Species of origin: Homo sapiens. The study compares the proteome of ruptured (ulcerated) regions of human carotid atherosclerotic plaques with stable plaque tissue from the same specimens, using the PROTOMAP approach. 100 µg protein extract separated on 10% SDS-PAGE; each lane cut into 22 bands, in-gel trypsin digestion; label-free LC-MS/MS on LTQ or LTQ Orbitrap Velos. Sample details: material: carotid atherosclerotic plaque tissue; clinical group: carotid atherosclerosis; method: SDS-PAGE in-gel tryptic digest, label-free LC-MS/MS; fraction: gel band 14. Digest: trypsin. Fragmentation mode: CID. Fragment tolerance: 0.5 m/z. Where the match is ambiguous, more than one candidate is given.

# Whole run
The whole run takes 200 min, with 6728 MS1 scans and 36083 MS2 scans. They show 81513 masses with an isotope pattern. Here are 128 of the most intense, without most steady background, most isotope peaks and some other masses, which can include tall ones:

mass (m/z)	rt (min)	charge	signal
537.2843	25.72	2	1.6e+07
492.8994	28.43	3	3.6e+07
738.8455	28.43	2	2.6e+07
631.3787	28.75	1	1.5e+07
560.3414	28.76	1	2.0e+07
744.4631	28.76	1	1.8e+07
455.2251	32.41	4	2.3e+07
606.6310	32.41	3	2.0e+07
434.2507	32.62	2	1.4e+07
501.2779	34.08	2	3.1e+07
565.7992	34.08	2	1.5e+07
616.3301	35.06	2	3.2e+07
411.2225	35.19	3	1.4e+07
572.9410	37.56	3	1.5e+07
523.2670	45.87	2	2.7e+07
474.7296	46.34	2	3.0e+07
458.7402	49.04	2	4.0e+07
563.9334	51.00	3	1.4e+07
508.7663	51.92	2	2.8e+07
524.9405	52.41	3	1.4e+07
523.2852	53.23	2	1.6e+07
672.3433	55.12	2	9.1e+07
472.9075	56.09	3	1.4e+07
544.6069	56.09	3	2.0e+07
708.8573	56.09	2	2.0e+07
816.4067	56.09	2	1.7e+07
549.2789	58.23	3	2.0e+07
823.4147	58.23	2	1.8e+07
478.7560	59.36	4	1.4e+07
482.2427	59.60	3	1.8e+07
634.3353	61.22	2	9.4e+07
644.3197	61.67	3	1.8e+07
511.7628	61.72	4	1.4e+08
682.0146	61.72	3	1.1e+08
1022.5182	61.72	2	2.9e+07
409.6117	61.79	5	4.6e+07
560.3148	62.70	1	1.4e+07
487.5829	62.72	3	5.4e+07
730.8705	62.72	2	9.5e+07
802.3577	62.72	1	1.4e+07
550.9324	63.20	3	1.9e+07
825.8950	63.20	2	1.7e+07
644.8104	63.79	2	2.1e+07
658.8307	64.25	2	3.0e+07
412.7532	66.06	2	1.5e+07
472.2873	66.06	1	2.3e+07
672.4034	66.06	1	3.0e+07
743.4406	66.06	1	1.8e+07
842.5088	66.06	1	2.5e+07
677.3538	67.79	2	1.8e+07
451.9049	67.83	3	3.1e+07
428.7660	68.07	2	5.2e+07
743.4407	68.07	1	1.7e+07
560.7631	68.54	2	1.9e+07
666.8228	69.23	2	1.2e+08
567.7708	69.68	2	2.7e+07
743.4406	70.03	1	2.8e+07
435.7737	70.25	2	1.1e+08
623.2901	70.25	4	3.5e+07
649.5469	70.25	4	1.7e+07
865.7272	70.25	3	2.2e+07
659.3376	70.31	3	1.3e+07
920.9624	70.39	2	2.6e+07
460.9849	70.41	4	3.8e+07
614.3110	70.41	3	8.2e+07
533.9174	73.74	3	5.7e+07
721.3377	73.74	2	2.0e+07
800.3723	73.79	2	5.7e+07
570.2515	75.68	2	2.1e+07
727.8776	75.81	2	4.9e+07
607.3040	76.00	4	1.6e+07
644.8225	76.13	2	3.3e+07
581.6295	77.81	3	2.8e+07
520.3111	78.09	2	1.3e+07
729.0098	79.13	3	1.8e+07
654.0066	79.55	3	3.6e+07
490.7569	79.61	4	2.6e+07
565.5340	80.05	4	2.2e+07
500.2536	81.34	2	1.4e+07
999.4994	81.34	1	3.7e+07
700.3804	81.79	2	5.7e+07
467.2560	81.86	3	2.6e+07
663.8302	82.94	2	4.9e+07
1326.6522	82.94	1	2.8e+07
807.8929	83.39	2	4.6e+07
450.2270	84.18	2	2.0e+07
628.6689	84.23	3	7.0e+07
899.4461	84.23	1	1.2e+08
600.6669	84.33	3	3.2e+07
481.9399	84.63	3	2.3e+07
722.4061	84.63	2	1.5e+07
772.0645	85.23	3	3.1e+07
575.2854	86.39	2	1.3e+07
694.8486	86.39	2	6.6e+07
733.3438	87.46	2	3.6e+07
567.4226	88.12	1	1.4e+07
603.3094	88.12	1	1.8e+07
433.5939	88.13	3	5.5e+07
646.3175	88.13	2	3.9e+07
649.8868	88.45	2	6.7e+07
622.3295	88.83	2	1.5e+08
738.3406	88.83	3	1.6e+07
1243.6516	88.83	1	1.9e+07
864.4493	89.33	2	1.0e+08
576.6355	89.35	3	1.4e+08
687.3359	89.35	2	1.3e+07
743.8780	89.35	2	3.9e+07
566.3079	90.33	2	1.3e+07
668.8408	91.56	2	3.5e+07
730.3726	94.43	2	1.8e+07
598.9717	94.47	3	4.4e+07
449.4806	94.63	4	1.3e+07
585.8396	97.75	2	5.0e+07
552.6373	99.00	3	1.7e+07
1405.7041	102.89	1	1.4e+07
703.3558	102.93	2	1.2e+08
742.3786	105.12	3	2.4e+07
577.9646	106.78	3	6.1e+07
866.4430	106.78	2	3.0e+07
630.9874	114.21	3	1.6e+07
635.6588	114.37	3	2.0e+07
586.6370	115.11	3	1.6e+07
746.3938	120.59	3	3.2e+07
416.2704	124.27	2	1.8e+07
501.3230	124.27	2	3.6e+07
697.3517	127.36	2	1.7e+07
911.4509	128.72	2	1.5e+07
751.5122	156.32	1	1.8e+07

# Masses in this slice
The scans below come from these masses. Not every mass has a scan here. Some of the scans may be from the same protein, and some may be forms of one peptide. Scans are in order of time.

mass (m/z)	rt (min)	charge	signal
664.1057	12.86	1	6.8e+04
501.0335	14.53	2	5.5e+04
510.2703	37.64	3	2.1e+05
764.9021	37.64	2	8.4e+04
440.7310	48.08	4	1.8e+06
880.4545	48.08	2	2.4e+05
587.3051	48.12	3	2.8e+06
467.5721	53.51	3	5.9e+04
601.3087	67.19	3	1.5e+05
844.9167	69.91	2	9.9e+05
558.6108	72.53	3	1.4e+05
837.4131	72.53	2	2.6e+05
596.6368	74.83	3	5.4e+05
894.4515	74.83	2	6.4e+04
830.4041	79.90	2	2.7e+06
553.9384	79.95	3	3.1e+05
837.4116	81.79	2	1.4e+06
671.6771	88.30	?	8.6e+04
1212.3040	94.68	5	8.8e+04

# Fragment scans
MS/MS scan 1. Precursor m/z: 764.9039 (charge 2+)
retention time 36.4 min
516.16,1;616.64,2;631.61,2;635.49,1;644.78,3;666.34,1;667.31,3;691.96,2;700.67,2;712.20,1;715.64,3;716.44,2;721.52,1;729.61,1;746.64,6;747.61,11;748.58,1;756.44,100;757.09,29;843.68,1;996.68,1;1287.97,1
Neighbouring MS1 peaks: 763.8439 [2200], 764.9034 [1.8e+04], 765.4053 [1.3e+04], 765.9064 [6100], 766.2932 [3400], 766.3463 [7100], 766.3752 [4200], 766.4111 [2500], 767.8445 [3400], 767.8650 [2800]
Fragment annotation: 715.64 [y_6]; 644.78 [y_10(2+)]; 716.44 [y_6 isotope]
Ranking:
- QLEEE[Carbamidomethyl]QQALQKK, very weak, 25%
- QLE[Carbamidomethyl]EEQQALQKK, very weak, 25%
- QLEE[Carbamidomethyl]EQQALQKK, very weak, 25%

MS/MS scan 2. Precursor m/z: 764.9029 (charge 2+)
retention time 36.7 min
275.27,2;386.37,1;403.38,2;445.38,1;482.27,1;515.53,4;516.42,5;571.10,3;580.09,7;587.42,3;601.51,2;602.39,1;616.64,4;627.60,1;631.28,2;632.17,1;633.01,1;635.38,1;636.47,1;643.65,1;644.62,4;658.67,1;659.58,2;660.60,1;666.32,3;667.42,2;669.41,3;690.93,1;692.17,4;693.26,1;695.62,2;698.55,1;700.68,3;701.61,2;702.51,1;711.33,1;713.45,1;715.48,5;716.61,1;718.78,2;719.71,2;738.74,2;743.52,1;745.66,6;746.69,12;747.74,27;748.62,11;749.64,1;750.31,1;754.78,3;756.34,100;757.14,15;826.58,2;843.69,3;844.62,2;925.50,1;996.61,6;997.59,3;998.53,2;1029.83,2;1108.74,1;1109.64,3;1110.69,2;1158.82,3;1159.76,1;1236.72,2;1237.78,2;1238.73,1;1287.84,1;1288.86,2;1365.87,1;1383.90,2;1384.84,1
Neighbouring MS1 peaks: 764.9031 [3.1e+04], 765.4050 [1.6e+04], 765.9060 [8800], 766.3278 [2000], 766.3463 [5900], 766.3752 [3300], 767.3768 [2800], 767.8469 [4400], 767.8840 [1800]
Fragment annotation: 516.42 [y_4]; 587.42 [y_5]; 715.48 [y_6]; 843.69 [y_7]; 515.53 [y_8(2+)]; 1158.82 [y_9]; 580.09 [y_9(2+)]; 644.62 [y_10(2+)]; 669.41 [b_5-NH3]; 996.61 [b_8-NH3]; 1109.64 [b_9-NH3]; 756.34 [p-H2O(2+)]; 716.61 [y_6 isotope]; 844.62 [y_7 isotope]; 997.59 [b_8-NH3 isotope]; 1110.69 [b_9-NH3 isotope]; 1159.76 [y_9 isotope]
Ranking:
- QLEEE[Carbamidomethyl]QQALQKK, moderate, 70%

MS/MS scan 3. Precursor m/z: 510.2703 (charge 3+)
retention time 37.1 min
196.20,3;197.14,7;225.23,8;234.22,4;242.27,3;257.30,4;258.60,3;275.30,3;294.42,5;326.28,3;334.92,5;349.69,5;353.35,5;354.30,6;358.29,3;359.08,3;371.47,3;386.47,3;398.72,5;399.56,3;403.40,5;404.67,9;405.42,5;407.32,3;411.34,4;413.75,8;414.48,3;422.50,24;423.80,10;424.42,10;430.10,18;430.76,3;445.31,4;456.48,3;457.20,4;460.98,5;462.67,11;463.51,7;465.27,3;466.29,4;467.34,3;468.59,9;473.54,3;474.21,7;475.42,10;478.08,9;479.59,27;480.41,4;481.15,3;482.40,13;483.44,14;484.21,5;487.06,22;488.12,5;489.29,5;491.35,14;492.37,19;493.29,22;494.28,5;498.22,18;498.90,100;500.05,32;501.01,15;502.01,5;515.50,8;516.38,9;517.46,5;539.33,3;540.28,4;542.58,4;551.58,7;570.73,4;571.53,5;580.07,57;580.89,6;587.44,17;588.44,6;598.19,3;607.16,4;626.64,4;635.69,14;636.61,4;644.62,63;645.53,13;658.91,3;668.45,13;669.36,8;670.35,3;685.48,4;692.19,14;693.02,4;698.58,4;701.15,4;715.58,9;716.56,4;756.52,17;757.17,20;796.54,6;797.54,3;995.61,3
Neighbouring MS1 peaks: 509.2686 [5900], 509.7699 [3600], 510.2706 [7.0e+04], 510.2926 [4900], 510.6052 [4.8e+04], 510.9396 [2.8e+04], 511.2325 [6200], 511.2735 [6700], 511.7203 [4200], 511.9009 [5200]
Fragment annotation: 275.30 [y_2]; 403.40 [y_3]; 516.38 [y_4]; 587.44 [y_5]; 715.58 [y_6]; 422.50 [y_7(2+)]; 487.06 [y_8(2+)]; 580.07 [y_9(2+)]; 644.62 [y_10(2+)]; 430.10 [y_10(3+)]; 242.27 [b_2]; 462.67 [b_7-H2O(2+)]; 498.22 [b_8-H2O(2+) or y_4-H2O]; 692.19 [b_11(2+) or y_11-H2O(2+)]; 588.44 [y_5 isotope]; 716.56 [y_6 isotope]
Ranking:
- QLEE[Carbamidomethyl]EQQALQKK, weak, 45%
- QLEEE[Carbamidomethyl]QQALQKK, very weak, 25%

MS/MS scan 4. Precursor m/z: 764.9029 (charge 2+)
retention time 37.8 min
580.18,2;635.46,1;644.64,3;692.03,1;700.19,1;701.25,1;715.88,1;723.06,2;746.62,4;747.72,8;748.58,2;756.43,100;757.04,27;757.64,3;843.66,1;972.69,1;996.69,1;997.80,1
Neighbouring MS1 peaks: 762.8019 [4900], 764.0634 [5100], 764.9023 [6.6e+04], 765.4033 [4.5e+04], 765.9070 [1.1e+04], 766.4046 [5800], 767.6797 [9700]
Fragment annotation: 644.64 [y_10(2+)]
Ranking:
- QLEE[Carbamidomethyl]EQQALQKK, weak, 40%
- QLE[Carbamidomethyl]EEQQALQKK, very weak, 25%
- QLEEE[Carbamidomethyl]QQALQKK, very weak, 10%

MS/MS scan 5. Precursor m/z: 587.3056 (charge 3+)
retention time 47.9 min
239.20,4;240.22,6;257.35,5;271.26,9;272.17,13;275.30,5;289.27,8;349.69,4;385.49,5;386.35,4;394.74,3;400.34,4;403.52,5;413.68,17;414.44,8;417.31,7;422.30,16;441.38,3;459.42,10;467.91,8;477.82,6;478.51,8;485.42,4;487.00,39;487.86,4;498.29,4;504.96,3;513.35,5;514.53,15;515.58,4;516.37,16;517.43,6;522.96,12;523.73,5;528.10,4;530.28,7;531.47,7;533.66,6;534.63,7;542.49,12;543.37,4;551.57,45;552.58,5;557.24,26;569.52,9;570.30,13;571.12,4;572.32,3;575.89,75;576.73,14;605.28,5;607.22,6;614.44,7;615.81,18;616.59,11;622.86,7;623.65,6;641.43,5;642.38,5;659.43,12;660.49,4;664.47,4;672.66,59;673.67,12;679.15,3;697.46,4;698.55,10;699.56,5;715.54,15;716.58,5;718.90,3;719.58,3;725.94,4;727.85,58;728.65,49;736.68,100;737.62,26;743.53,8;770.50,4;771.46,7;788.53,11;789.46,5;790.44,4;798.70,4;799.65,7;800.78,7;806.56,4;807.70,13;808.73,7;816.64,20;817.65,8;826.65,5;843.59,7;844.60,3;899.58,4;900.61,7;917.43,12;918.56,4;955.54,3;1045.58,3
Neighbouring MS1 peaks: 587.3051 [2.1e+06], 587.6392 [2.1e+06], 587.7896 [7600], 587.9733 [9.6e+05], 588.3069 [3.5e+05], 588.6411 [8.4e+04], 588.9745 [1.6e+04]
Fragment annotation: 275.30 [y_2]; 516.37 [y_4]; 715.54 [y_6]; 843.59 [y_7]; 422.30 [y_7(2+)]; 487.00 [y_8(2+)]; 551.57 [y_9(2+)]; 615.81 [y_10(2+)]; 672.66 [y_11(2+)]; 736.68 [y_12(2+)]; 289.27 [b_2]; 417.31 [b_3]; 530.28 [b_4]; 659.43 [b_5]; 788.53 [b_6]; 917.43 [b_7]; 459.42 [b_7(2+)]; 1045.58 [b_8]; 807.70 [b_13(2+)]; 569.52 [y_5-H2O]; 698.55 [y_6-NH3]; 542.49 [y_9-H2O(2+)]; 271.26 [b_2-H2O]; 272.17 [b_2-NH3]; 514.53 [b_8-H2O(2+)]; 517.43 [y_4 isotope]; 660.49 [b_5 isotope]; 699.56 [y_6-NH3 isotope]; 716.58 [y_6 isotope]; 789.46 [b_6 isotope]; 844.60 [y_7 isotope]; 918.56 [b_7 isotope]
Ranking:
- C[Carbamidomethyl]KQLEEEQQALQKK, very strong, 99%

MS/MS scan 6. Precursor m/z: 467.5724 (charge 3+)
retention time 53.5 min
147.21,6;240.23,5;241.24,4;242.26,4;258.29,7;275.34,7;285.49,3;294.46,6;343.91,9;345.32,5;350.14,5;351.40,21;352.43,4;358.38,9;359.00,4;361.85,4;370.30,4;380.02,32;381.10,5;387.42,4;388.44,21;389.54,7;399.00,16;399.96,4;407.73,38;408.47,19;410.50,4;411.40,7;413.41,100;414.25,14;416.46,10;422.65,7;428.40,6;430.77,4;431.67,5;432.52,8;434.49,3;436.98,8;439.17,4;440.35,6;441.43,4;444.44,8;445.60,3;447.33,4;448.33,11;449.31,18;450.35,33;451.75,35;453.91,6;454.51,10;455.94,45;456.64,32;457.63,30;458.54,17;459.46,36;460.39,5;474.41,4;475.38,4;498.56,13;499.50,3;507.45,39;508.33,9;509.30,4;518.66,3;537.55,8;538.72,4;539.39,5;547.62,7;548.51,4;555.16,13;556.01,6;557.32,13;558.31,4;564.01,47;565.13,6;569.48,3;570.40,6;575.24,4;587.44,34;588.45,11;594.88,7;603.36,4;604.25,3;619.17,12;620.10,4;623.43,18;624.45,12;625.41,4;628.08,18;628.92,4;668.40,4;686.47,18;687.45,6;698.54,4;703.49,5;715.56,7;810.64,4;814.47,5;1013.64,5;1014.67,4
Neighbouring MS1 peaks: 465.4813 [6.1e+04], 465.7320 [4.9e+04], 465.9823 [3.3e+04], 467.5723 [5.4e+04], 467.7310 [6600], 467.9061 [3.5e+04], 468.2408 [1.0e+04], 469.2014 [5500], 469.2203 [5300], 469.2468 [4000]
Fragment annotation: 147.21 [y_1]; 275.34 [y_2]; 388.44 [y_3]; 459.46 [y_4]; 587.44 [y_5]; 294.46 [y_5(2+)]; 715.56 [y_6]; 358.38 [y_6(2+)]; 242.26 [b_2]; 428.40 [b_3]; 557.32 [b_4]; 686.47 [b_5]; 343.91 [b_5(2+)]; 814.47 [b_6]; 407.73 [b_6(2+)]; 1013.64 [b_8]; 507.45 [b_8(2+)]; 564.01 [b_9(2+)]; 258.29 [y_2-NH3]; 539.39 [b_4-H2O]; 668.40 [b_5-H2O]; 399.00 [b_6-H2O(2+)]; 498.56 [b_8-H2O(2+)]; 555.16 [b_9-H2O(2+)]; 619.17 [b_10-H2O(2+)]; 628.08 [b_10(2+) or y_10-H2O(2+)]; 389.54 [y_3 isotope]; 460.39 [y_4 isotope]; 558.31 [b_4 isotope]; 588.45 [y_5 isotope]; 687.45 [b_5 isotope]; 1014.67 [b_8 isotope]
Ranking:
- QLE[Carbamidomethyl]EEQQALQK, weak, 40%
- [Carbamidomethyl]-QLEEEQQALQK, very weak, 30%

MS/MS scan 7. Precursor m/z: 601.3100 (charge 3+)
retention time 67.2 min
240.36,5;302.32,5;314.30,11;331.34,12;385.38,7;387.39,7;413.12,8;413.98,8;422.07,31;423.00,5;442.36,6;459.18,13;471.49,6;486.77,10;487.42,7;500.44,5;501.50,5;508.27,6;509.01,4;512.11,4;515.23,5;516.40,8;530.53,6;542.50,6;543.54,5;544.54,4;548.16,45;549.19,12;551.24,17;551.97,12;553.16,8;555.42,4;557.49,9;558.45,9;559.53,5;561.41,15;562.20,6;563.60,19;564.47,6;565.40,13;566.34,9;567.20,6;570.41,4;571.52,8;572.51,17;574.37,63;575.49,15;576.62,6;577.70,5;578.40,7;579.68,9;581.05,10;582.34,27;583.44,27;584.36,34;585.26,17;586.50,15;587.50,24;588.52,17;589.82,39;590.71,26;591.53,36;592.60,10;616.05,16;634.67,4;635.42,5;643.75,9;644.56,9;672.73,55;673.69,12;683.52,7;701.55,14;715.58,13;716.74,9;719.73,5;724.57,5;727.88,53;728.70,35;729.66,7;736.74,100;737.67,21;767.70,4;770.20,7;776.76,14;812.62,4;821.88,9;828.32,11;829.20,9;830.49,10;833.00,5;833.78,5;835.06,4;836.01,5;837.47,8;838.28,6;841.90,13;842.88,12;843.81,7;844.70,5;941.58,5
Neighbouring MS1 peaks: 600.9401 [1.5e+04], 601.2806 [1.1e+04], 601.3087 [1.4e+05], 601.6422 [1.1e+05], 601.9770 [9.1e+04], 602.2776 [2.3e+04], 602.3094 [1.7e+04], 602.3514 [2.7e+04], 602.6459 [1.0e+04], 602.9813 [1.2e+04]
Against scan 5, this peptide measures about 42.01 Da heavier. The peaks in common include that scan's y_4, y_6, y_10(2+), y_11(2+) and y_12(2+). Shifted by that mass: that scan's b_2 to 331.34, b_3 to 459.18, b_4 to 572.51, b_5 to 701.55, b_6 to 830.49.
Fragment annotation: 516.40 [y_4]; 587.50 [y_5]; 715.58 [y_6]; 616.05 [y_10(2+)]; 672.73 [y_11(2+)]; 736.74 [y_12(2+)]; 821.88 [y_13(2+)]; 548.16 [y_13(3+)]; 331.34 [b_2]; 459.18 [b_3]; 572.51 [b_4]; 701.55 [b_5]; 830.49 [b_6]; 314.30 [b_2-NH3]; 683.52 [b_5-H2O]
Ranking:
- C[Carbamidomethyl]K[Acetyl]QLEEEQQALQKK, strong, 90%

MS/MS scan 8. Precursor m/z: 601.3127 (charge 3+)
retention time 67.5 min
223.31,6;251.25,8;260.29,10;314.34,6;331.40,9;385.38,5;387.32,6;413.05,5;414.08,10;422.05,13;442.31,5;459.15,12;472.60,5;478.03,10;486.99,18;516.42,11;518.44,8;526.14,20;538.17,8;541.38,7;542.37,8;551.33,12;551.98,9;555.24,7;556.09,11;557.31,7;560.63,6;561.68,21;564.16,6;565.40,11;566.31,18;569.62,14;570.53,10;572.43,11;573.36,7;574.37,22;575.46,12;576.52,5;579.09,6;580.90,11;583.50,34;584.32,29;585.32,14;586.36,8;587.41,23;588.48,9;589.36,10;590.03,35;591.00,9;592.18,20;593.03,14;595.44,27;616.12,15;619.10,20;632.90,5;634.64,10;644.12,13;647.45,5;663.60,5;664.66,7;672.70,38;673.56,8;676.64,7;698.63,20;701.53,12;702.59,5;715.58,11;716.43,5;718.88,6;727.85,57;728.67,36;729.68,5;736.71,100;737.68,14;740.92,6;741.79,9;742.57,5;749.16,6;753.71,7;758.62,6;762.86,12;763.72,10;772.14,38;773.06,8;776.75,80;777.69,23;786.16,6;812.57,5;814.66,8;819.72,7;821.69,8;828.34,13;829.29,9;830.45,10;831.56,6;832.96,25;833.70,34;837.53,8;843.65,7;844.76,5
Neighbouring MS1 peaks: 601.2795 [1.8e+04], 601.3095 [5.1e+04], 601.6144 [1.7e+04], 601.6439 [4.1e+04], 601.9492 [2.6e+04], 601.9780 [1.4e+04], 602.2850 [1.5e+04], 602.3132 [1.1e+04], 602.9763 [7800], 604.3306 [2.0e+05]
The same precursor as scan 7 and at about the same time. Recurring here: that scan's b_4, b_6, y_4, y_5, y_6, y_10(2+), y_11(2+) and y_12(2+).
Fragment annotation: 516.42 [y_4]; 587.41 [y_5]; 715.58 [y_6]; 843.65 [y_7]; 486.99 [y_8(2+)]; 551.33 [y_9(2+)]; 616.12 [y_10(2+)]; 672.70 [y_11(2+)]; 736.71 [y_12(2+)]; 459.15 [b_3]; 572.43 [b_4]; 830.45 [b_6]; 644.12 [b_10(2+)]; 828.34 [b_13(2+)]; 595.44 [p-H2O(3+)]; 588.48 [y_5 isotope]; 716.43 [y_6 isotope]; 831.56 [b_6 isotope]; 844.76 [y_7 isotope]
Ranking:
- C[Carbamidomethyl]K[Acetyl]QLEEEQQALQKK, strong, 90%

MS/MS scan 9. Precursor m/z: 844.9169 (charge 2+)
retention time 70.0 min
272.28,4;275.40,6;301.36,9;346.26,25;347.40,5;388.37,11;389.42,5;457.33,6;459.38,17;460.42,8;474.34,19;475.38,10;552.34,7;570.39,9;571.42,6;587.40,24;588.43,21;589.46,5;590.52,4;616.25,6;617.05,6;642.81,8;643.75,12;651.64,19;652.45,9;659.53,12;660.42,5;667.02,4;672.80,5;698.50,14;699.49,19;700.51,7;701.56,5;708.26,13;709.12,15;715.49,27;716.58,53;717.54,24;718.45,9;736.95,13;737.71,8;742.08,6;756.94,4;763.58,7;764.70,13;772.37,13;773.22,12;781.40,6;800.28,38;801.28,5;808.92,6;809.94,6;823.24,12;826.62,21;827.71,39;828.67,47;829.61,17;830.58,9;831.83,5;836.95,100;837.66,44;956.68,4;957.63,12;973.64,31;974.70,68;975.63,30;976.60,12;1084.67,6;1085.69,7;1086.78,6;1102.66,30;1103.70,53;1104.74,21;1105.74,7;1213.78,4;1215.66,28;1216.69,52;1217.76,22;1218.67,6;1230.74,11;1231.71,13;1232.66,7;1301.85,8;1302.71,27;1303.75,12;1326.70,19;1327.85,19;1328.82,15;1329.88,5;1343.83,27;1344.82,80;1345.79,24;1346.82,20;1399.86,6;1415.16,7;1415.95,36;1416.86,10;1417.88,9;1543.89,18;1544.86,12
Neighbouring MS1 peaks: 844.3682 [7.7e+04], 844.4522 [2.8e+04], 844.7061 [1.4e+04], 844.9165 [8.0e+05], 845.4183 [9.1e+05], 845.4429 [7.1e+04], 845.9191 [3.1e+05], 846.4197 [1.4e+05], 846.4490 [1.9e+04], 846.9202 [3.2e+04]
Fragment annotation: 275.40 [y_2]; 388.37 [y_3]; 459.38 [y_4]; 715.49 [y_6]; 973.64 [y_8]; 1102.66 [y_9]; 1215.66 [y_10]; 1343.83 [y_11]; 346.26 [b_2]; 474.34 [b_3]; 716.58 [b_5]; 974.70 [b_7]; 1230.74 [b_9]; 651.64 [b_10(2+)]; 457.33 [b_3-NH3]; 699.49 [b_5-NH3]; 1213.78 [b_9-NH3]; 570.39 [b_4-NH3 or y_5-NH3]; 587.40 [b_4 or y_5]; 698.50 [b_5-H2O or y_6-NH3]; 700.51 [b_5-NH3 isotope]; 717.54 [b_5 isotope]; 975.63 [b_7 isotope]
Ranking:
- [Carbamidomethyl]-C[Carbamidomethyl]KQLEEEQQALQK, weak, 50%
- C[Carbamidomethyl]K[Carbamidomethyl]QLEEEQQALQK, very weak, 35%

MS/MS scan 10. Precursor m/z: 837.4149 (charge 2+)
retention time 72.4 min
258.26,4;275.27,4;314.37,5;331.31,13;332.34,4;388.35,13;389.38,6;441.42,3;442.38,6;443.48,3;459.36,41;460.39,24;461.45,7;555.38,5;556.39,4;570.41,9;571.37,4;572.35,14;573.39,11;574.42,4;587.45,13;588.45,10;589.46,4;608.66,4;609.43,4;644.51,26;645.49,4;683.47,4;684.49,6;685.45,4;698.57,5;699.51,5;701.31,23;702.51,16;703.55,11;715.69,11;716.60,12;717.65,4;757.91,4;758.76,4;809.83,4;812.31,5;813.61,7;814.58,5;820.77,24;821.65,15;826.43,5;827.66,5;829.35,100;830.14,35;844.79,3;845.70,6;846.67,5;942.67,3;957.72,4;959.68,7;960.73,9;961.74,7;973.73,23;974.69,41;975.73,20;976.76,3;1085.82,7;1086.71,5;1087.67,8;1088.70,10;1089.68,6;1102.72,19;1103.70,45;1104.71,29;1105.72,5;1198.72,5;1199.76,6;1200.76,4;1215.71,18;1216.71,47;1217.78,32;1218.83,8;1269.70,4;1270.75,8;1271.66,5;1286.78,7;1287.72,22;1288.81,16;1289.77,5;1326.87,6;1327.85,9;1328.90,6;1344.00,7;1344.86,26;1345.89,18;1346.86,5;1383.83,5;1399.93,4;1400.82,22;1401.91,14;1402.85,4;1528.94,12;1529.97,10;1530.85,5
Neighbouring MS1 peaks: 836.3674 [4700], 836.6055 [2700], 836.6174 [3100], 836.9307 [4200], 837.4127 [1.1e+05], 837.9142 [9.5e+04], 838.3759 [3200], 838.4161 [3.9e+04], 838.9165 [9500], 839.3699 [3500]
Relative to scan 7, this peptide measures about 128.09 Da lighter. Shared peaks include scan 7's b_2, b_4 and b_5. Moved by the same mass: that scan's y_4 to 388.35 (y_3 here), y_6 to 587.45 (y_5 here).
Fragment annotation: 275.27 [y_2]; 388.35 [y_3]; 587.45 [y_5]; 715.69 [y_6]; 973.73 [y_8]; 1102.72 [y_9]; 331.31 [b_2]; 572.35 [b_4]; 701.31 [b_5]; 959.68 [b_7]; 1087.67 [b_8]; 1286.78 [b_10]; 258.26 [y_2-NH3]; 570.41 [y_5-NH3]; 826.43 [y_7-H2O]; 314.37 [b_2-NH3]; 555.38 [b_4-NH3]; 683.47 [b_5-H2O]; 684.49 [b_5-NH3]; 812.31 [b_6-H2O]; 1269.70 [b_10-NH3]; 459.36 [y_4 or b_3]; 1215.71 [y_10 or b_9]; 829.35 [p-NH3(2+)]; 571.37 [y_5-NH3 isotope]
Ranking:
- C[Carbamidomethyl]K[Acetyl]QLEEEQQALQK, strong, 90%

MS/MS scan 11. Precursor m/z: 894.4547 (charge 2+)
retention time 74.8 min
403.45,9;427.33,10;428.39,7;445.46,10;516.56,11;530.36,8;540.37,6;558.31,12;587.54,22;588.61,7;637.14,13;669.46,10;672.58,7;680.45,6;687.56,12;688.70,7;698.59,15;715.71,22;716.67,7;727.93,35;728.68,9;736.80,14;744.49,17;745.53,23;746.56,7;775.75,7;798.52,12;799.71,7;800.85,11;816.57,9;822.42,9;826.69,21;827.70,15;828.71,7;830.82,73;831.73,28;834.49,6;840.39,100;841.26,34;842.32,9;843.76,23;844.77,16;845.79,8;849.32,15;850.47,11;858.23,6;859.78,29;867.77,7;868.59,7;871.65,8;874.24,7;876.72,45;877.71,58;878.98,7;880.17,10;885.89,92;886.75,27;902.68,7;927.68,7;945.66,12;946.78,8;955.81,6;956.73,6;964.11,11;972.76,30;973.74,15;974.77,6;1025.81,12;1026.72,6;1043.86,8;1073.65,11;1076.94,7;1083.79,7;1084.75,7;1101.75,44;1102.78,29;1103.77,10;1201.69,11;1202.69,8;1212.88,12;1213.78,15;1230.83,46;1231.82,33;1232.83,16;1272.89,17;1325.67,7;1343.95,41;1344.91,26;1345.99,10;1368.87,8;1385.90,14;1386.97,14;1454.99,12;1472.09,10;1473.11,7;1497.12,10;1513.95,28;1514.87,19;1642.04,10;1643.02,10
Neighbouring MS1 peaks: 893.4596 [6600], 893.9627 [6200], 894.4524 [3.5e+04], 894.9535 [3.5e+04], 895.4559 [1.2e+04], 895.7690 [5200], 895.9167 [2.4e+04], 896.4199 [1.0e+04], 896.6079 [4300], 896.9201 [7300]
Against scan 5, this peptide measures about 28.00 Da heavier. The peaks in common include that scan's y_4, y_6, y_7, y_11(2+) and y_12(2+). Shifted by that mass: scan 5's b_3 to 445.46, b_5 to 687.56, b_6 to 816.57, b_7 to 945.66, b_8 to 1073.65.
Fragment annotation: 403.45 [y_3]; 516.56 [y_4]; 587.54 [y_5]; 715.71 [y_6]; 843.76 [y_7]; 972.76 [y_8]; 1101.75 [y_9]; 1230.83 [y_10]; 1343.95 [y_11]; 672.58 [y_11(2+)]; 1472.09 [y_12]; 736.80 [y_12(2+)]; 800.85 [y_13(2+)]; 445.46 [b_3]; 687.56 [b_5]; 816.57 [b_6]; 945.66 [b_7]; 1073.65 [b_8]; 1201.69 [b_9]; 1272.89 [b_10]; 637.14 [b_10(2+)]; 1385.90 [b_11]; 1513.95 [b_12]; 1642.04 [b_13]; 698.59 [y_6-NH3]; 826.69 [y_7-NH3]; 955.81 [y_8-NH3]; 1083.79 [y_9-H2O]; 1212.88 [y_10-H2O]; 1213.78 [y_10-NH3]; 1454.99 [y_12-NH3]; 427.33 [b_3-H2O]; 540.37 [b_4-H2O]; 669.46 [b_5-H2O]; 798.52 [b_6-H2O]; 927.68 [b_7-H2O]; 1368.87 [b_11-NH3]; 885.89 [p-H2O(2+)]; 588.61 [y_5 isotope]; 716.67 [y_6 isotope]; 799.71 [b_6-H2O isotope]; 844.77 [y_7 isotope]; 946.78 [b_7 isotope]; 973.74 [y_8 isotope]; 1102.78 [y_9 isotope]; 1202.69 [b_9 isotope]; 1231.82 [y_10 isotope]; 1344.91 [y_11 isotope]; 1386.97 [b_11 isotope]; 1473.11 [y_12 isotope]; 1514.87 [b_12 isotope]; 1643.02 [b_13 isotope]
Ranking:
- [Formyl]-C[Carbamidomethyl]KQLEEEQQALQKK, strong, 85%

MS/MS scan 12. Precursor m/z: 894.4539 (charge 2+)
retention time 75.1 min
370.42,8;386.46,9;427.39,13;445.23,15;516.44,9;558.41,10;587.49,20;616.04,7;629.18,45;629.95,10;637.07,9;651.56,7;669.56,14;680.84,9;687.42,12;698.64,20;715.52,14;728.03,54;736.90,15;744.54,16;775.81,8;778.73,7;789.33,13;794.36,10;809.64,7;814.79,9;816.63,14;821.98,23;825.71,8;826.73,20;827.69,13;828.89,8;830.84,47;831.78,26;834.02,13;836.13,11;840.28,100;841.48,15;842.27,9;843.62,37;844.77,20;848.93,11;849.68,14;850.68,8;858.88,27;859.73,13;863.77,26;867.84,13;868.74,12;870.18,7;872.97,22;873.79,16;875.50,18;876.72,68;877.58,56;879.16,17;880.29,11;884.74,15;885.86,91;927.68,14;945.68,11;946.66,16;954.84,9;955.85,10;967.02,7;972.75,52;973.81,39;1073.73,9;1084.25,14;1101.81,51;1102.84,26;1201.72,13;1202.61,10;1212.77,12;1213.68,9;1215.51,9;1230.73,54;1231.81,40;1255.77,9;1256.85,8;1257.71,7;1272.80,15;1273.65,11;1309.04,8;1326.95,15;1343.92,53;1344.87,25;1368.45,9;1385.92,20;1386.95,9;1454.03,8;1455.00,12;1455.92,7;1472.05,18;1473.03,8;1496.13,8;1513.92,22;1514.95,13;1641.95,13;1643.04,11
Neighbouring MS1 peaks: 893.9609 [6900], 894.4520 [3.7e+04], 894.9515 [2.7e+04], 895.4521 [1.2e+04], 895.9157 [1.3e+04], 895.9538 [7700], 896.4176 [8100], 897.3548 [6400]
Same precursor as scan 11 and at about the same time. The peaks in common include that scan's y_5, y_6, y_7, y_8, y_9, y_10, y_11 and y_12.
Fragment annotation: 516.44 [y_4]; 587.49 [y_5]; 715.52 [y_6]; 843.62 [y_7]; 972.75 [y_8]; 1101.81 [y_9]; 1230.73 [y_10]; 616.04 [y_10(2+)]; 1343.92 [y_11]; 1472.05 [y_12]; 445.23 [b_3]; 558.41 [b_4]; 687.42 [b_5]; 816.63 [b_6]; 945.68 [b_7]; 1073.73 [b_8]; 1201.72 [b_9]; 1272.80 [b_10]; 1385.92 [b_11]; 1513.92 [b_12]; 1641.95 [b_13]; 386.46 [y_3-NH3]; 698.64 [y_6-NH3]; 1212.77 [y_10-H2O]; 1454.03 [y_12-H2O]; 427.39 [b_3-H2O]; 669.56 [b_5-H2O]; 1255.77 [b_10-NH3]; 885.86 [p-H2O(2+)]; 844.77 [y_7 isotope]; 973.81 [y_8 isotope]; 1102.84 [y_9 isotope]; 1202.61 [b_9 isotope]; 1213.68 [y_10-H2O isotope]; 1231.81 [y_10 isotope]; 1256.85 [b_10-NH3 isotope]; 1273.65 [b_10 isotope]; 1344.87 [y_11 isotope]; 1386.95 [b_11 isotope]; 1473.03 [y_12 isotope]; 1514.95 [b_12 isotope]; 1643.04 [b_13 isotope]
Ranking:
- [Formyl]-C[Carbamidomethyl]KQLEEEQQALQKK, weak, 60%
- C[Carbamidomethyl]K[Formyl]QLEEEQQALQKK, very weak, 30%

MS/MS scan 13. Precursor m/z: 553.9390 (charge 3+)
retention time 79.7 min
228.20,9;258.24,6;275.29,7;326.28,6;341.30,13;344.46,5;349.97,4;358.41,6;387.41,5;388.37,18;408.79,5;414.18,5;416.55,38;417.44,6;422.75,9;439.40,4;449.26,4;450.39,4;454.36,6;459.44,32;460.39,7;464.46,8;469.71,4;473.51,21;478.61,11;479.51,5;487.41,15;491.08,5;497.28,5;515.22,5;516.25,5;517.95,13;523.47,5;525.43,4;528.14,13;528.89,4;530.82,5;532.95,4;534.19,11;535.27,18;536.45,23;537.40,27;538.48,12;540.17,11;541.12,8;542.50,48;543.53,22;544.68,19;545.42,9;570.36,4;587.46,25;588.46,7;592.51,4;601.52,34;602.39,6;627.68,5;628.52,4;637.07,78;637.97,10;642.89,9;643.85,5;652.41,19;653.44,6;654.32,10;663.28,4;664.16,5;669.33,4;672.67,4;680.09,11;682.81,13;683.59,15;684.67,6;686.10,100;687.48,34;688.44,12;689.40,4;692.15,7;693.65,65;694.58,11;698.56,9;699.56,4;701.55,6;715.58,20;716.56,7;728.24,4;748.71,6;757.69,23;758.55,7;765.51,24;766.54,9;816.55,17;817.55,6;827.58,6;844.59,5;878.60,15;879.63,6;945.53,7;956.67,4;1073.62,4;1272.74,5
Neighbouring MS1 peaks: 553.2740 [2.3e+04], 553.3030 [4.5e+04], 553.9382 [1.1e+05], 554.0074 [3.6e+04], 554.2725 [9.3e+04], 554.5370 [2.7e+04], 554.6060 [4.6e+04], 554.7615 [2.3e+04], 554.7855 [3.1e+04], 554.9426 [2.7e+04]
Compared with scan 11, the neutral mass is about 128.10 Da lighter. Recurring here: scan 11's b_5, b_6, b_7, b_8, b_10 and b_10(2+). Shifted by that mass: scan 11's y_3 to 275.29 (y_2 here), y_4 to 388.37 (y_3 here), y_5 to 459.44 (y_4 here), y_6 to 587.46 (y_5 here), y_7 to 715.58 (y_6 here).
Fragment annotation: 275.29 [y_2]; 388.37 [y_3]; 459.44 [y_4]; 587.46 [y_5]; 715.58 [y_6]; 358.41 [y_6(2+)]; 844.59 [y_7]; 422.75 [y_7(2+)]; 487.41 [y_8(2+)]; 672.67 [y_11(2+)]; 687.48 [b_5]; 816.55 [b_6]; 408.79 [b_6(2+)]; 945.53 [b_7]; 473.51 [b_7(2+)]; 1073.62 [b_8]; 537.40 [b_8(2+)]; 601.52 [b_9(2+)]; 1272.74 [b_10]; 637.07 [b_10(2+)]; 693.65 [b_11(2+)]; 757.69 [b_12(2+)]; 258.24 [y_2-NH3]; 698.56 [y_6-NH3]; 827.58 [y_7-NH3]; 478.61 [y_8-H2O(2+)]; 460.39 [y_4 isotope]; 588.46 [y_5 isotope]; 688.44 [b_5 isotope]; 699.56 [y_6-NH3 isotope]; 716.56 [y_6 isotope]; 817.55 [b_6 isotope]
Ranking:
- [Formyl]-C[Carbamidomethyl]KQLEEEQQALQK, weak, 50%
- C[Carbamidomethyl]K[Formyl]QLEEEQQALQK, very weak, 5%

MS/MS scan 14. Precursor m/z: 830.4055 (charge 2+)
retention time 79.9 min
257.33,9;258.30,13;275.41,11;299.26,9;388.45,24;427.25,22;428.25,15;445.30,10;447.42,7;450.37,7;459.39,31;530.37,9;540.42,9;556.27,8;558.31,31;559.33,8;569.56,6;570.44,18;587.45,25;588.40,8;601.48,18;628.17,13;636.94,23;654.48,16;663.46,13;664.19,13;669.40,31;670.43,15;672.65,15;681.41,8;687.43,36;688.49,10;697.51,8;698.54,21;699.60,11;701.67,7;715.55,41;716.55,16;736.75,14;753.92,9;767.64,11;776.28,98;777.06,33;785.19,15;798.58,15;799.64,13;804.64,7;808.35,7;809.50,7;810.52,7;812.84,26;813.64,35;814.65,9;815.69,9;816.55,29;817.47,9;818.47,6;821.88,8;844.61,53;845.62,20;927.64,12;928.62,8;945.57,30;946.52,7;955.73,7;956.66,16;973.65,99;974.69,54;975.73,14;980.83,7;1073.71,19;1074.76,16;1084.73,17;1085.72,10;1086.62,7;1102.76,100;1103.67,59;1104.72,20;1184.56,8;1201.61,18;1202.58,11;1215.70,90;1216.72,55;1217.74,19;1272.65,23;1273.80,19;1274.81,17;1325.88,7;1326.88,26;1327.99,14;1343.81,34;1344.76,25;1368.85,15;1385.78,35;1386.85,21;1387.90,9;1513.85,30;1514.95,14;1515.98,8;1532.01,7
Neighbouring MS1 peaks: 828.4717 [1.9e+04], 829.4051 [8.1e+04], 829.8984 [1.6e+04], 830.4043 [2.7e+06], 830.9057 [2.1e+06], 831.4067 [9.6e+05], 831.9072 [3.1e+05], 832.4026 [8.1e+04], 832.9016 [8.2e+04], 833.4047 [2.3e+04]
Fragment annotation: 275.41 [y_2]; 388.45 [y_3]; 459.39 [y_4]; 587.45 [y_5]; 715.55 [y_6]; 844.61 [y_7]; 973.65 [y_8]; 1102.76 [y_9]; 1215.70 [y_10]; 1343.81 [y_11]; 672.65 [y_11(2+)]; 445.30 [b_3]; 558.31 [b_4]; 687.43 [b_5]; 816.55 [b_6]; 945.57 [b_7]; 1073.71 [b_8]; 1201.61 [b_9]; 1272.65 [b_10]; 1385.78 [b_11]; 1513.85 [b_12]; 257.33 [y_2-H2O]; 258.30 [y_2-NH3]; 569.56 [y_5-H2O]; 570.44 [y_5-NH3]; 697.51 [y_6-H2O]; 698.54 [y_6-NH3]; 955.73 [y_8-H2O]; 1325.88 [y_11-H2O]; 299.26 [b_2-H2O]; 427.25 [b_3-H2O]; 540.42 [b_4-H2O]; 669.40 [b_5-H2O]; 1184.56 [b_9-NH3]; 530.37 [a_4]; 559.33 [b_4 isotope]; 588.40 [y_5 isotope]; 688.49 [b_5 isotope]; 699.60 [y_6-NH3 isotope]; 716.55 [y_6 isotope]; 817.47 [b_6 isotope]; 845.62 [y_7 isotope]; 946.52 [b_7 isotope]; 974.69 [y_8 isotope]; 1074.76 [b_8 isotope]; 1103.67 [y_9 isotope]; 1202.58 [b_9 isotope]; 1216.72 [y_10 isotope]; 1273.80 [b_10 isotope]; 1344.76 [y_11 isotope]; 1386.85 [b_11 isotope]; 1514.95 [b_12 isotope]
Ranking:
- C[Carbamidomethyl]K[Formyl]QLEEEQQALQK, weak, 50%
- [Formyl]-C[Carbamidomethyl]KQLEEEQQALQK, weak, 40%

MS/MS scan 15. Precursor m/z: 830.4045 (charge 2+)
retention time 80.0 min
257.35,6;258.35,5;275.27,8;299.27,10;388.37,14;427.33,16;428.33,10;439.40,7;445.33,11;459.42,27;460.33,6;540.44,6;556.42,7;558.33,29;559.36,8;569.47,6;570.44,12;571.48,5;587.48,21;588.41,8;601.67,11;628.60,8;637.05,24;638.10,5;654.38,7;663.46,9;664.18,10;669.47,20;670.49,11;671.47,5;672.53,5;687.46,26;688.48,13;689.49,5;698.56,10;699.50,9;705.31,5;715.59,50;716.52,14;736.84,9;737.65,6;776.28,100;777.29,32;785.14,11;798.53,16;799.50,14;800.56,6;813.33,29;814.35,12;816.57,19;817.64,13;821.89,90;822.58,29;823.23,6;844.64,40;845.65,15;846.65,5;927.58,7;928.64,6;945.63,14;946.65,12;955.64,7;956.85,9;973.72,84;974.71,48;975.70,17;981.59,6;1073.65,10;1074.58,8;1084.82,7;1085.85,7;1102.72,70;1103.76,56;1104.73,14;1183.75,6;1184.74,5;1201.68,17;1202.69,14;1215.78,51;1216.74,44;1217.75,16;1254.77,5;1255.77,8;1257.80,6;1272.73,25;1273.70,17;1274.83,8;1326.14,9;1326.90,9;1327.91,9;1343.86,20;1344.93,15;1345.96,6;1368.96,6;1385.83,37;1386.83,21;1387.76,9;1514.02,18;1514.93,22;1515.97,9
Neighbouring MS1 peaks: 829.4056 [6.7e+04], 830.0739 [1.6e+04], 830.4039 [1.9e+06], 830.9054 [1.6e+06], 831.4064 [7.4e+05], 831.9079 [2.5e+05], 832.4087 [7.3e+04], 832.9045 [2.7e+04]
Relative to scan 11, the neutral mass is about 128.10 Da lighter. The peaks in common include that scan's b_5, b_6, b_7, b_8, b_9, b_10, b_10(2+) and b_11. Moved by the same mass: that scan's y_3 to 275.27 (y_2 here), y_4 to 388.37 (y_3 here), y_5 to 459.42 (y_4 here), y_6 to 587.48 (y_5 here), y_7 to 715.59 (y_6 here).
Fragment annotation: 275.27 [y_2]; 388.37 [y_3]; 459.42 [y_4]; 587.48 [y_5]; 715.59 [y_6]; 844.64 [y_7]; 973.72 [y_8]; 1102.72 [y_9]; 1215.78 [y_10]; 1343.86 [y_11]; 445.33 [b_3]; 558.33 [b_4]; 687.46 [b_5]; 816.57 [b_6]; 945.63 [b_7]; 1073.65 [b_8]; 1201.68 [b_9]; 1272.73 [b_10]; 637.05 [b_10(2+)]; 1385.83 [b_11]; 257.35 [y_2-H2O]; 569.47 [y_5-H2O]; 570.44 [y_5-NH3]; 698.56 [y_6-NH3]; 955.64 [y_8-H2O]; 1084.82 [y_9-H2O]; 299.27 [b_2-H2O]; 427.33 [b_3-H2O]; 540.44 [b_4-H2O]; 669.47 [b_5-H2O]; 798.53 [b_6-H2O]; 927.58 [b_7-H2O]; 1183.75 [b_9-H2O]; 1254.77 [b_10-H2O]; 1255.77 [b_10-NH3]; 821.89 [p-H2O(2+)]; 460.33 [y_4 isotope]; 559.36 [b_4 isotope]; 571.48 [y_5-NH3 isotope]; 588.41 [y_5 isotope]; 688.48 [b_5 isotope]; 716.52 [y_6 isotope]; 817.64 [b_6 isotope]; 845.65 [y_7 isotope]; 974.71 [y_8 isotope]; 1074.58 [b_8 isotope]; 1103.76 [y_9 isotope]; 1202.69 [b_9 isotope]; 1216.74 [y_10 isotope]; 1273.70 [b_10 isotope]; 1344.93 [y_11 isotope]; 1386.83 [b_11 isotope]
Ranking:
- C[Carbamidomethyl]K[Formyl]QLEEEQQALQK, weak, 60%
- [Formyl]-C[Carbamidomethyl]KQLEEEQQALQK, very weak, 30%

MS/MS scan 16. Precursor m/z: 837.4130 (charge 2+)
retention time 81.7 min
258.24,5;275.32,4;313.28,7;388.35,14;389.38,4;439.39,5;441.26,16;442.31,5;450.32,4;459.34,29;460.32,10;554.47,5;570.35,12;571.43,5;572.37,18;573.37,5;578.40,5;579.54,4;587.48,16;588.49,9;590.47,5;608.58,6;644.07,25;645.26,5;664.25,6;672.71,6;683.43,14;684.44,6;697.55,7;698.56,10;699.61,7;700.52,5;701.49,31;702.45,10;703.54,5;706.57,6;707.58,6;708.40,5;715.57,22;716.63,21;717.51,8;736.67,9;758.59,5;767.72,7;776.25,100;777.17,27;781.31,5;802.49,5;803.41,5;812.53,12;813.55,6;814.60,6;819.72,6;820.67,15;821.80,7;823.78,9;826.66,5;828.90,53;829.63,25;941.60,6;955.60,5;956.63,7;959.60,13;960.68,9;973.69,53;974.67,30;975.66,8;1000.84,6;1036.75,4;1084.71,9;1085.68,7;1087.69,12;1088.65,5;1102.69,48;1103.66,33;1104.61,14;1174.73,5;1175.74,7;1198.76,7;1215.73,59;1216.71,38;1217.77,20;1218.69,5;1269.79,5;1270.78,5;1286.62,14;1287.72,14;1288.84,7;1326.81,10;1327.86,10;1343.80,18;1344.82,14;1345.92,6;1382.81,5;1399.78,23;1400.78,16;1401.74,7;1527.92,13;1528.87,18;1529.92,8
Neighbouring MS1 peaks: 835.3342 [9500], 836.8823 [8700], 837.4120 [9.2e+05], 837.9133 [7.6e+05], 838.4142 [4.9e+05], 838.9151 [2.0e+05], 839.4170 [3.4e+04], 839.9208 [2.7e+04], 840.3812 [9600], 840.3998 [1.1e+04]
Same precursor as scan 10, but 9 min later. Recurring here: that scan's b_8, b_10, y_2, y_3, y_5, y_6, y_8 and y_9.
Fragment annotation: 275.32 [y_2]; 388.35 [y_3]; 587.48 [y_5]; 715.57 [y_6]; 973.69 [y_8]; 1102.69 [y_9]; 1215.73 [y_10]; 1343.80 [y_11]; 572.37 [b_4]; 701.49 [b_5]; 959.60 [b_7]; 1087.69 [b_8]; 1286.62 [b_10]; 644.07 [b_10(2+)]; 1399.78 [b_11]; 1527.92 [b_12]; 258.24 [y_2-NH3]; 697.55 [y_6-H2O]; 698.56 [y_6-NH3]; 826.66 [y_7-H2O]; 955.60 [y_8-H2O]; 956.63 [y_8-NH3]; 1084.71 [y_9-H2O]; 1326.81 [y_11-NH3]; 313.28 [b_2-H2O]; 441.26 [b_3-H2O]; 554.47 [b_4-H2O]; 683.43 [b_5-H2O]; 812.53 [b_6-H2O]; 941.60 [b_7-H2O]; 1382.81 [b_11-NH3]; 802.49 [a_6]; 459.34 [b_3 or y_4]; 828.90 [p-H2O(2+)]; 389.38 [y_3 isotope]; 573.37 [b_4 isotope]; 702.45 [b_5 isotope]; 960.68 [b_7 isotope]; 974.67 [y_8 isotope]; 1088.65 [b_8 isotope]; 1103.66 [y_9 isotope]; 1216.71 [y_10 isotope]; 1327.86 [y_11-NH3 isotope]; 1344.82 [y_11 isotope]; 1400.78 [b_11 isotope]
Ranking:
- C[Carbamidomethyl]K[Acetyl]QLEEEQQALQK, strong, 90%

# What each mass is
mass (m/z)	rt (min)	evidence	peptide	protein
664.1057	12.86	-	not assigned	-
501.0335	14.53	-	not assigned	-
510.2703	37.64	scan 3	QLEE[Carbamidomethyl]EQQALQKK (only a guess)	TPM2, if the peptide is right
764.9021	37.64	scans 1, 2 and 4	QLEEE[Carbamidomethyl]QQALQKK (uncertain)	TPM2, if the peptide is right
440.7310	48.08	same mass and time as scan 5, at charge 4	C[Carbamidomethyl]KQLEEEQQALQKK	TPM2
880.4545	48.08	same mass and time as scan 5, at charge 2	C[Carbamidomethyl]KQLEEEQQALQKK	TPM2
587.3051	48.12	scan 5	C[Carbamidomethyl]KQLEEEQQALQKK	TPM2
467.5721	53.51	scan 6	QLE[Carbamidomethyl]EEQQALQK (only a guess)	TPM2, if the peptide is right
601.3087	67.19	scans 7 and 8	C[Carbamidomethyl]K[Acetyl]QLEEEQQALQKK	TPM2
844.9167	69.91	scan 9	[Carbamidomethyl]-C[Carbamidomethyl]KQLEEEQQALQK (site uncertain)	TPM2
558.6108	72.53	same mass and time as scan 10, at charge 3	C[Carbamidomethyl]K[Acetyl]QLEEEQQALQK	TPM2
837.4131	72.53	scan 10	C[Carbamidomethyl]K[Acetyl]QLEEEQQALQK	TPM2
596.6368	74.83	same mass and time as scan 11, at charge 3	[Formyl]-C[Carbamidomethyl]KQLEEEQQALQKK	TPM2
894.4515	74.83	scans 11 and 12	[Formyl]-C[Carbamidomethyl]KQLEEEQQALQKK	TPM2
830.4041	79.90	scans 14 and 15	C[Carbamidomethyl]K[Formyl]QLEEEQQALQK (site uncertain)	TPM2
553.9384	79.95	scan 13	[Formyl]-C[Carbamidomethyl]KQLEEEQQALQK (uncertain)	TPM2, if the peptide is right
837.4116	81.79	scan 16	C[Carbamidomethyl]K[Acetyl]QLEEEQQALQK	TPM2
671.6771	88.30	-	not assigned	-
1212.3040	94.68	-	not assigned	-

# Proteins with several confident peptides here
- Scans 5, 7, 8, 9, 10, 11, 12, 14, 15 and 16: 2 peptides of Tropomyosin beta chain (TPM2, P07951). These scans cover residues 36-49 of its 284 residues. Scans 1, 2, 3, 4, 6 and 13 may belong here too.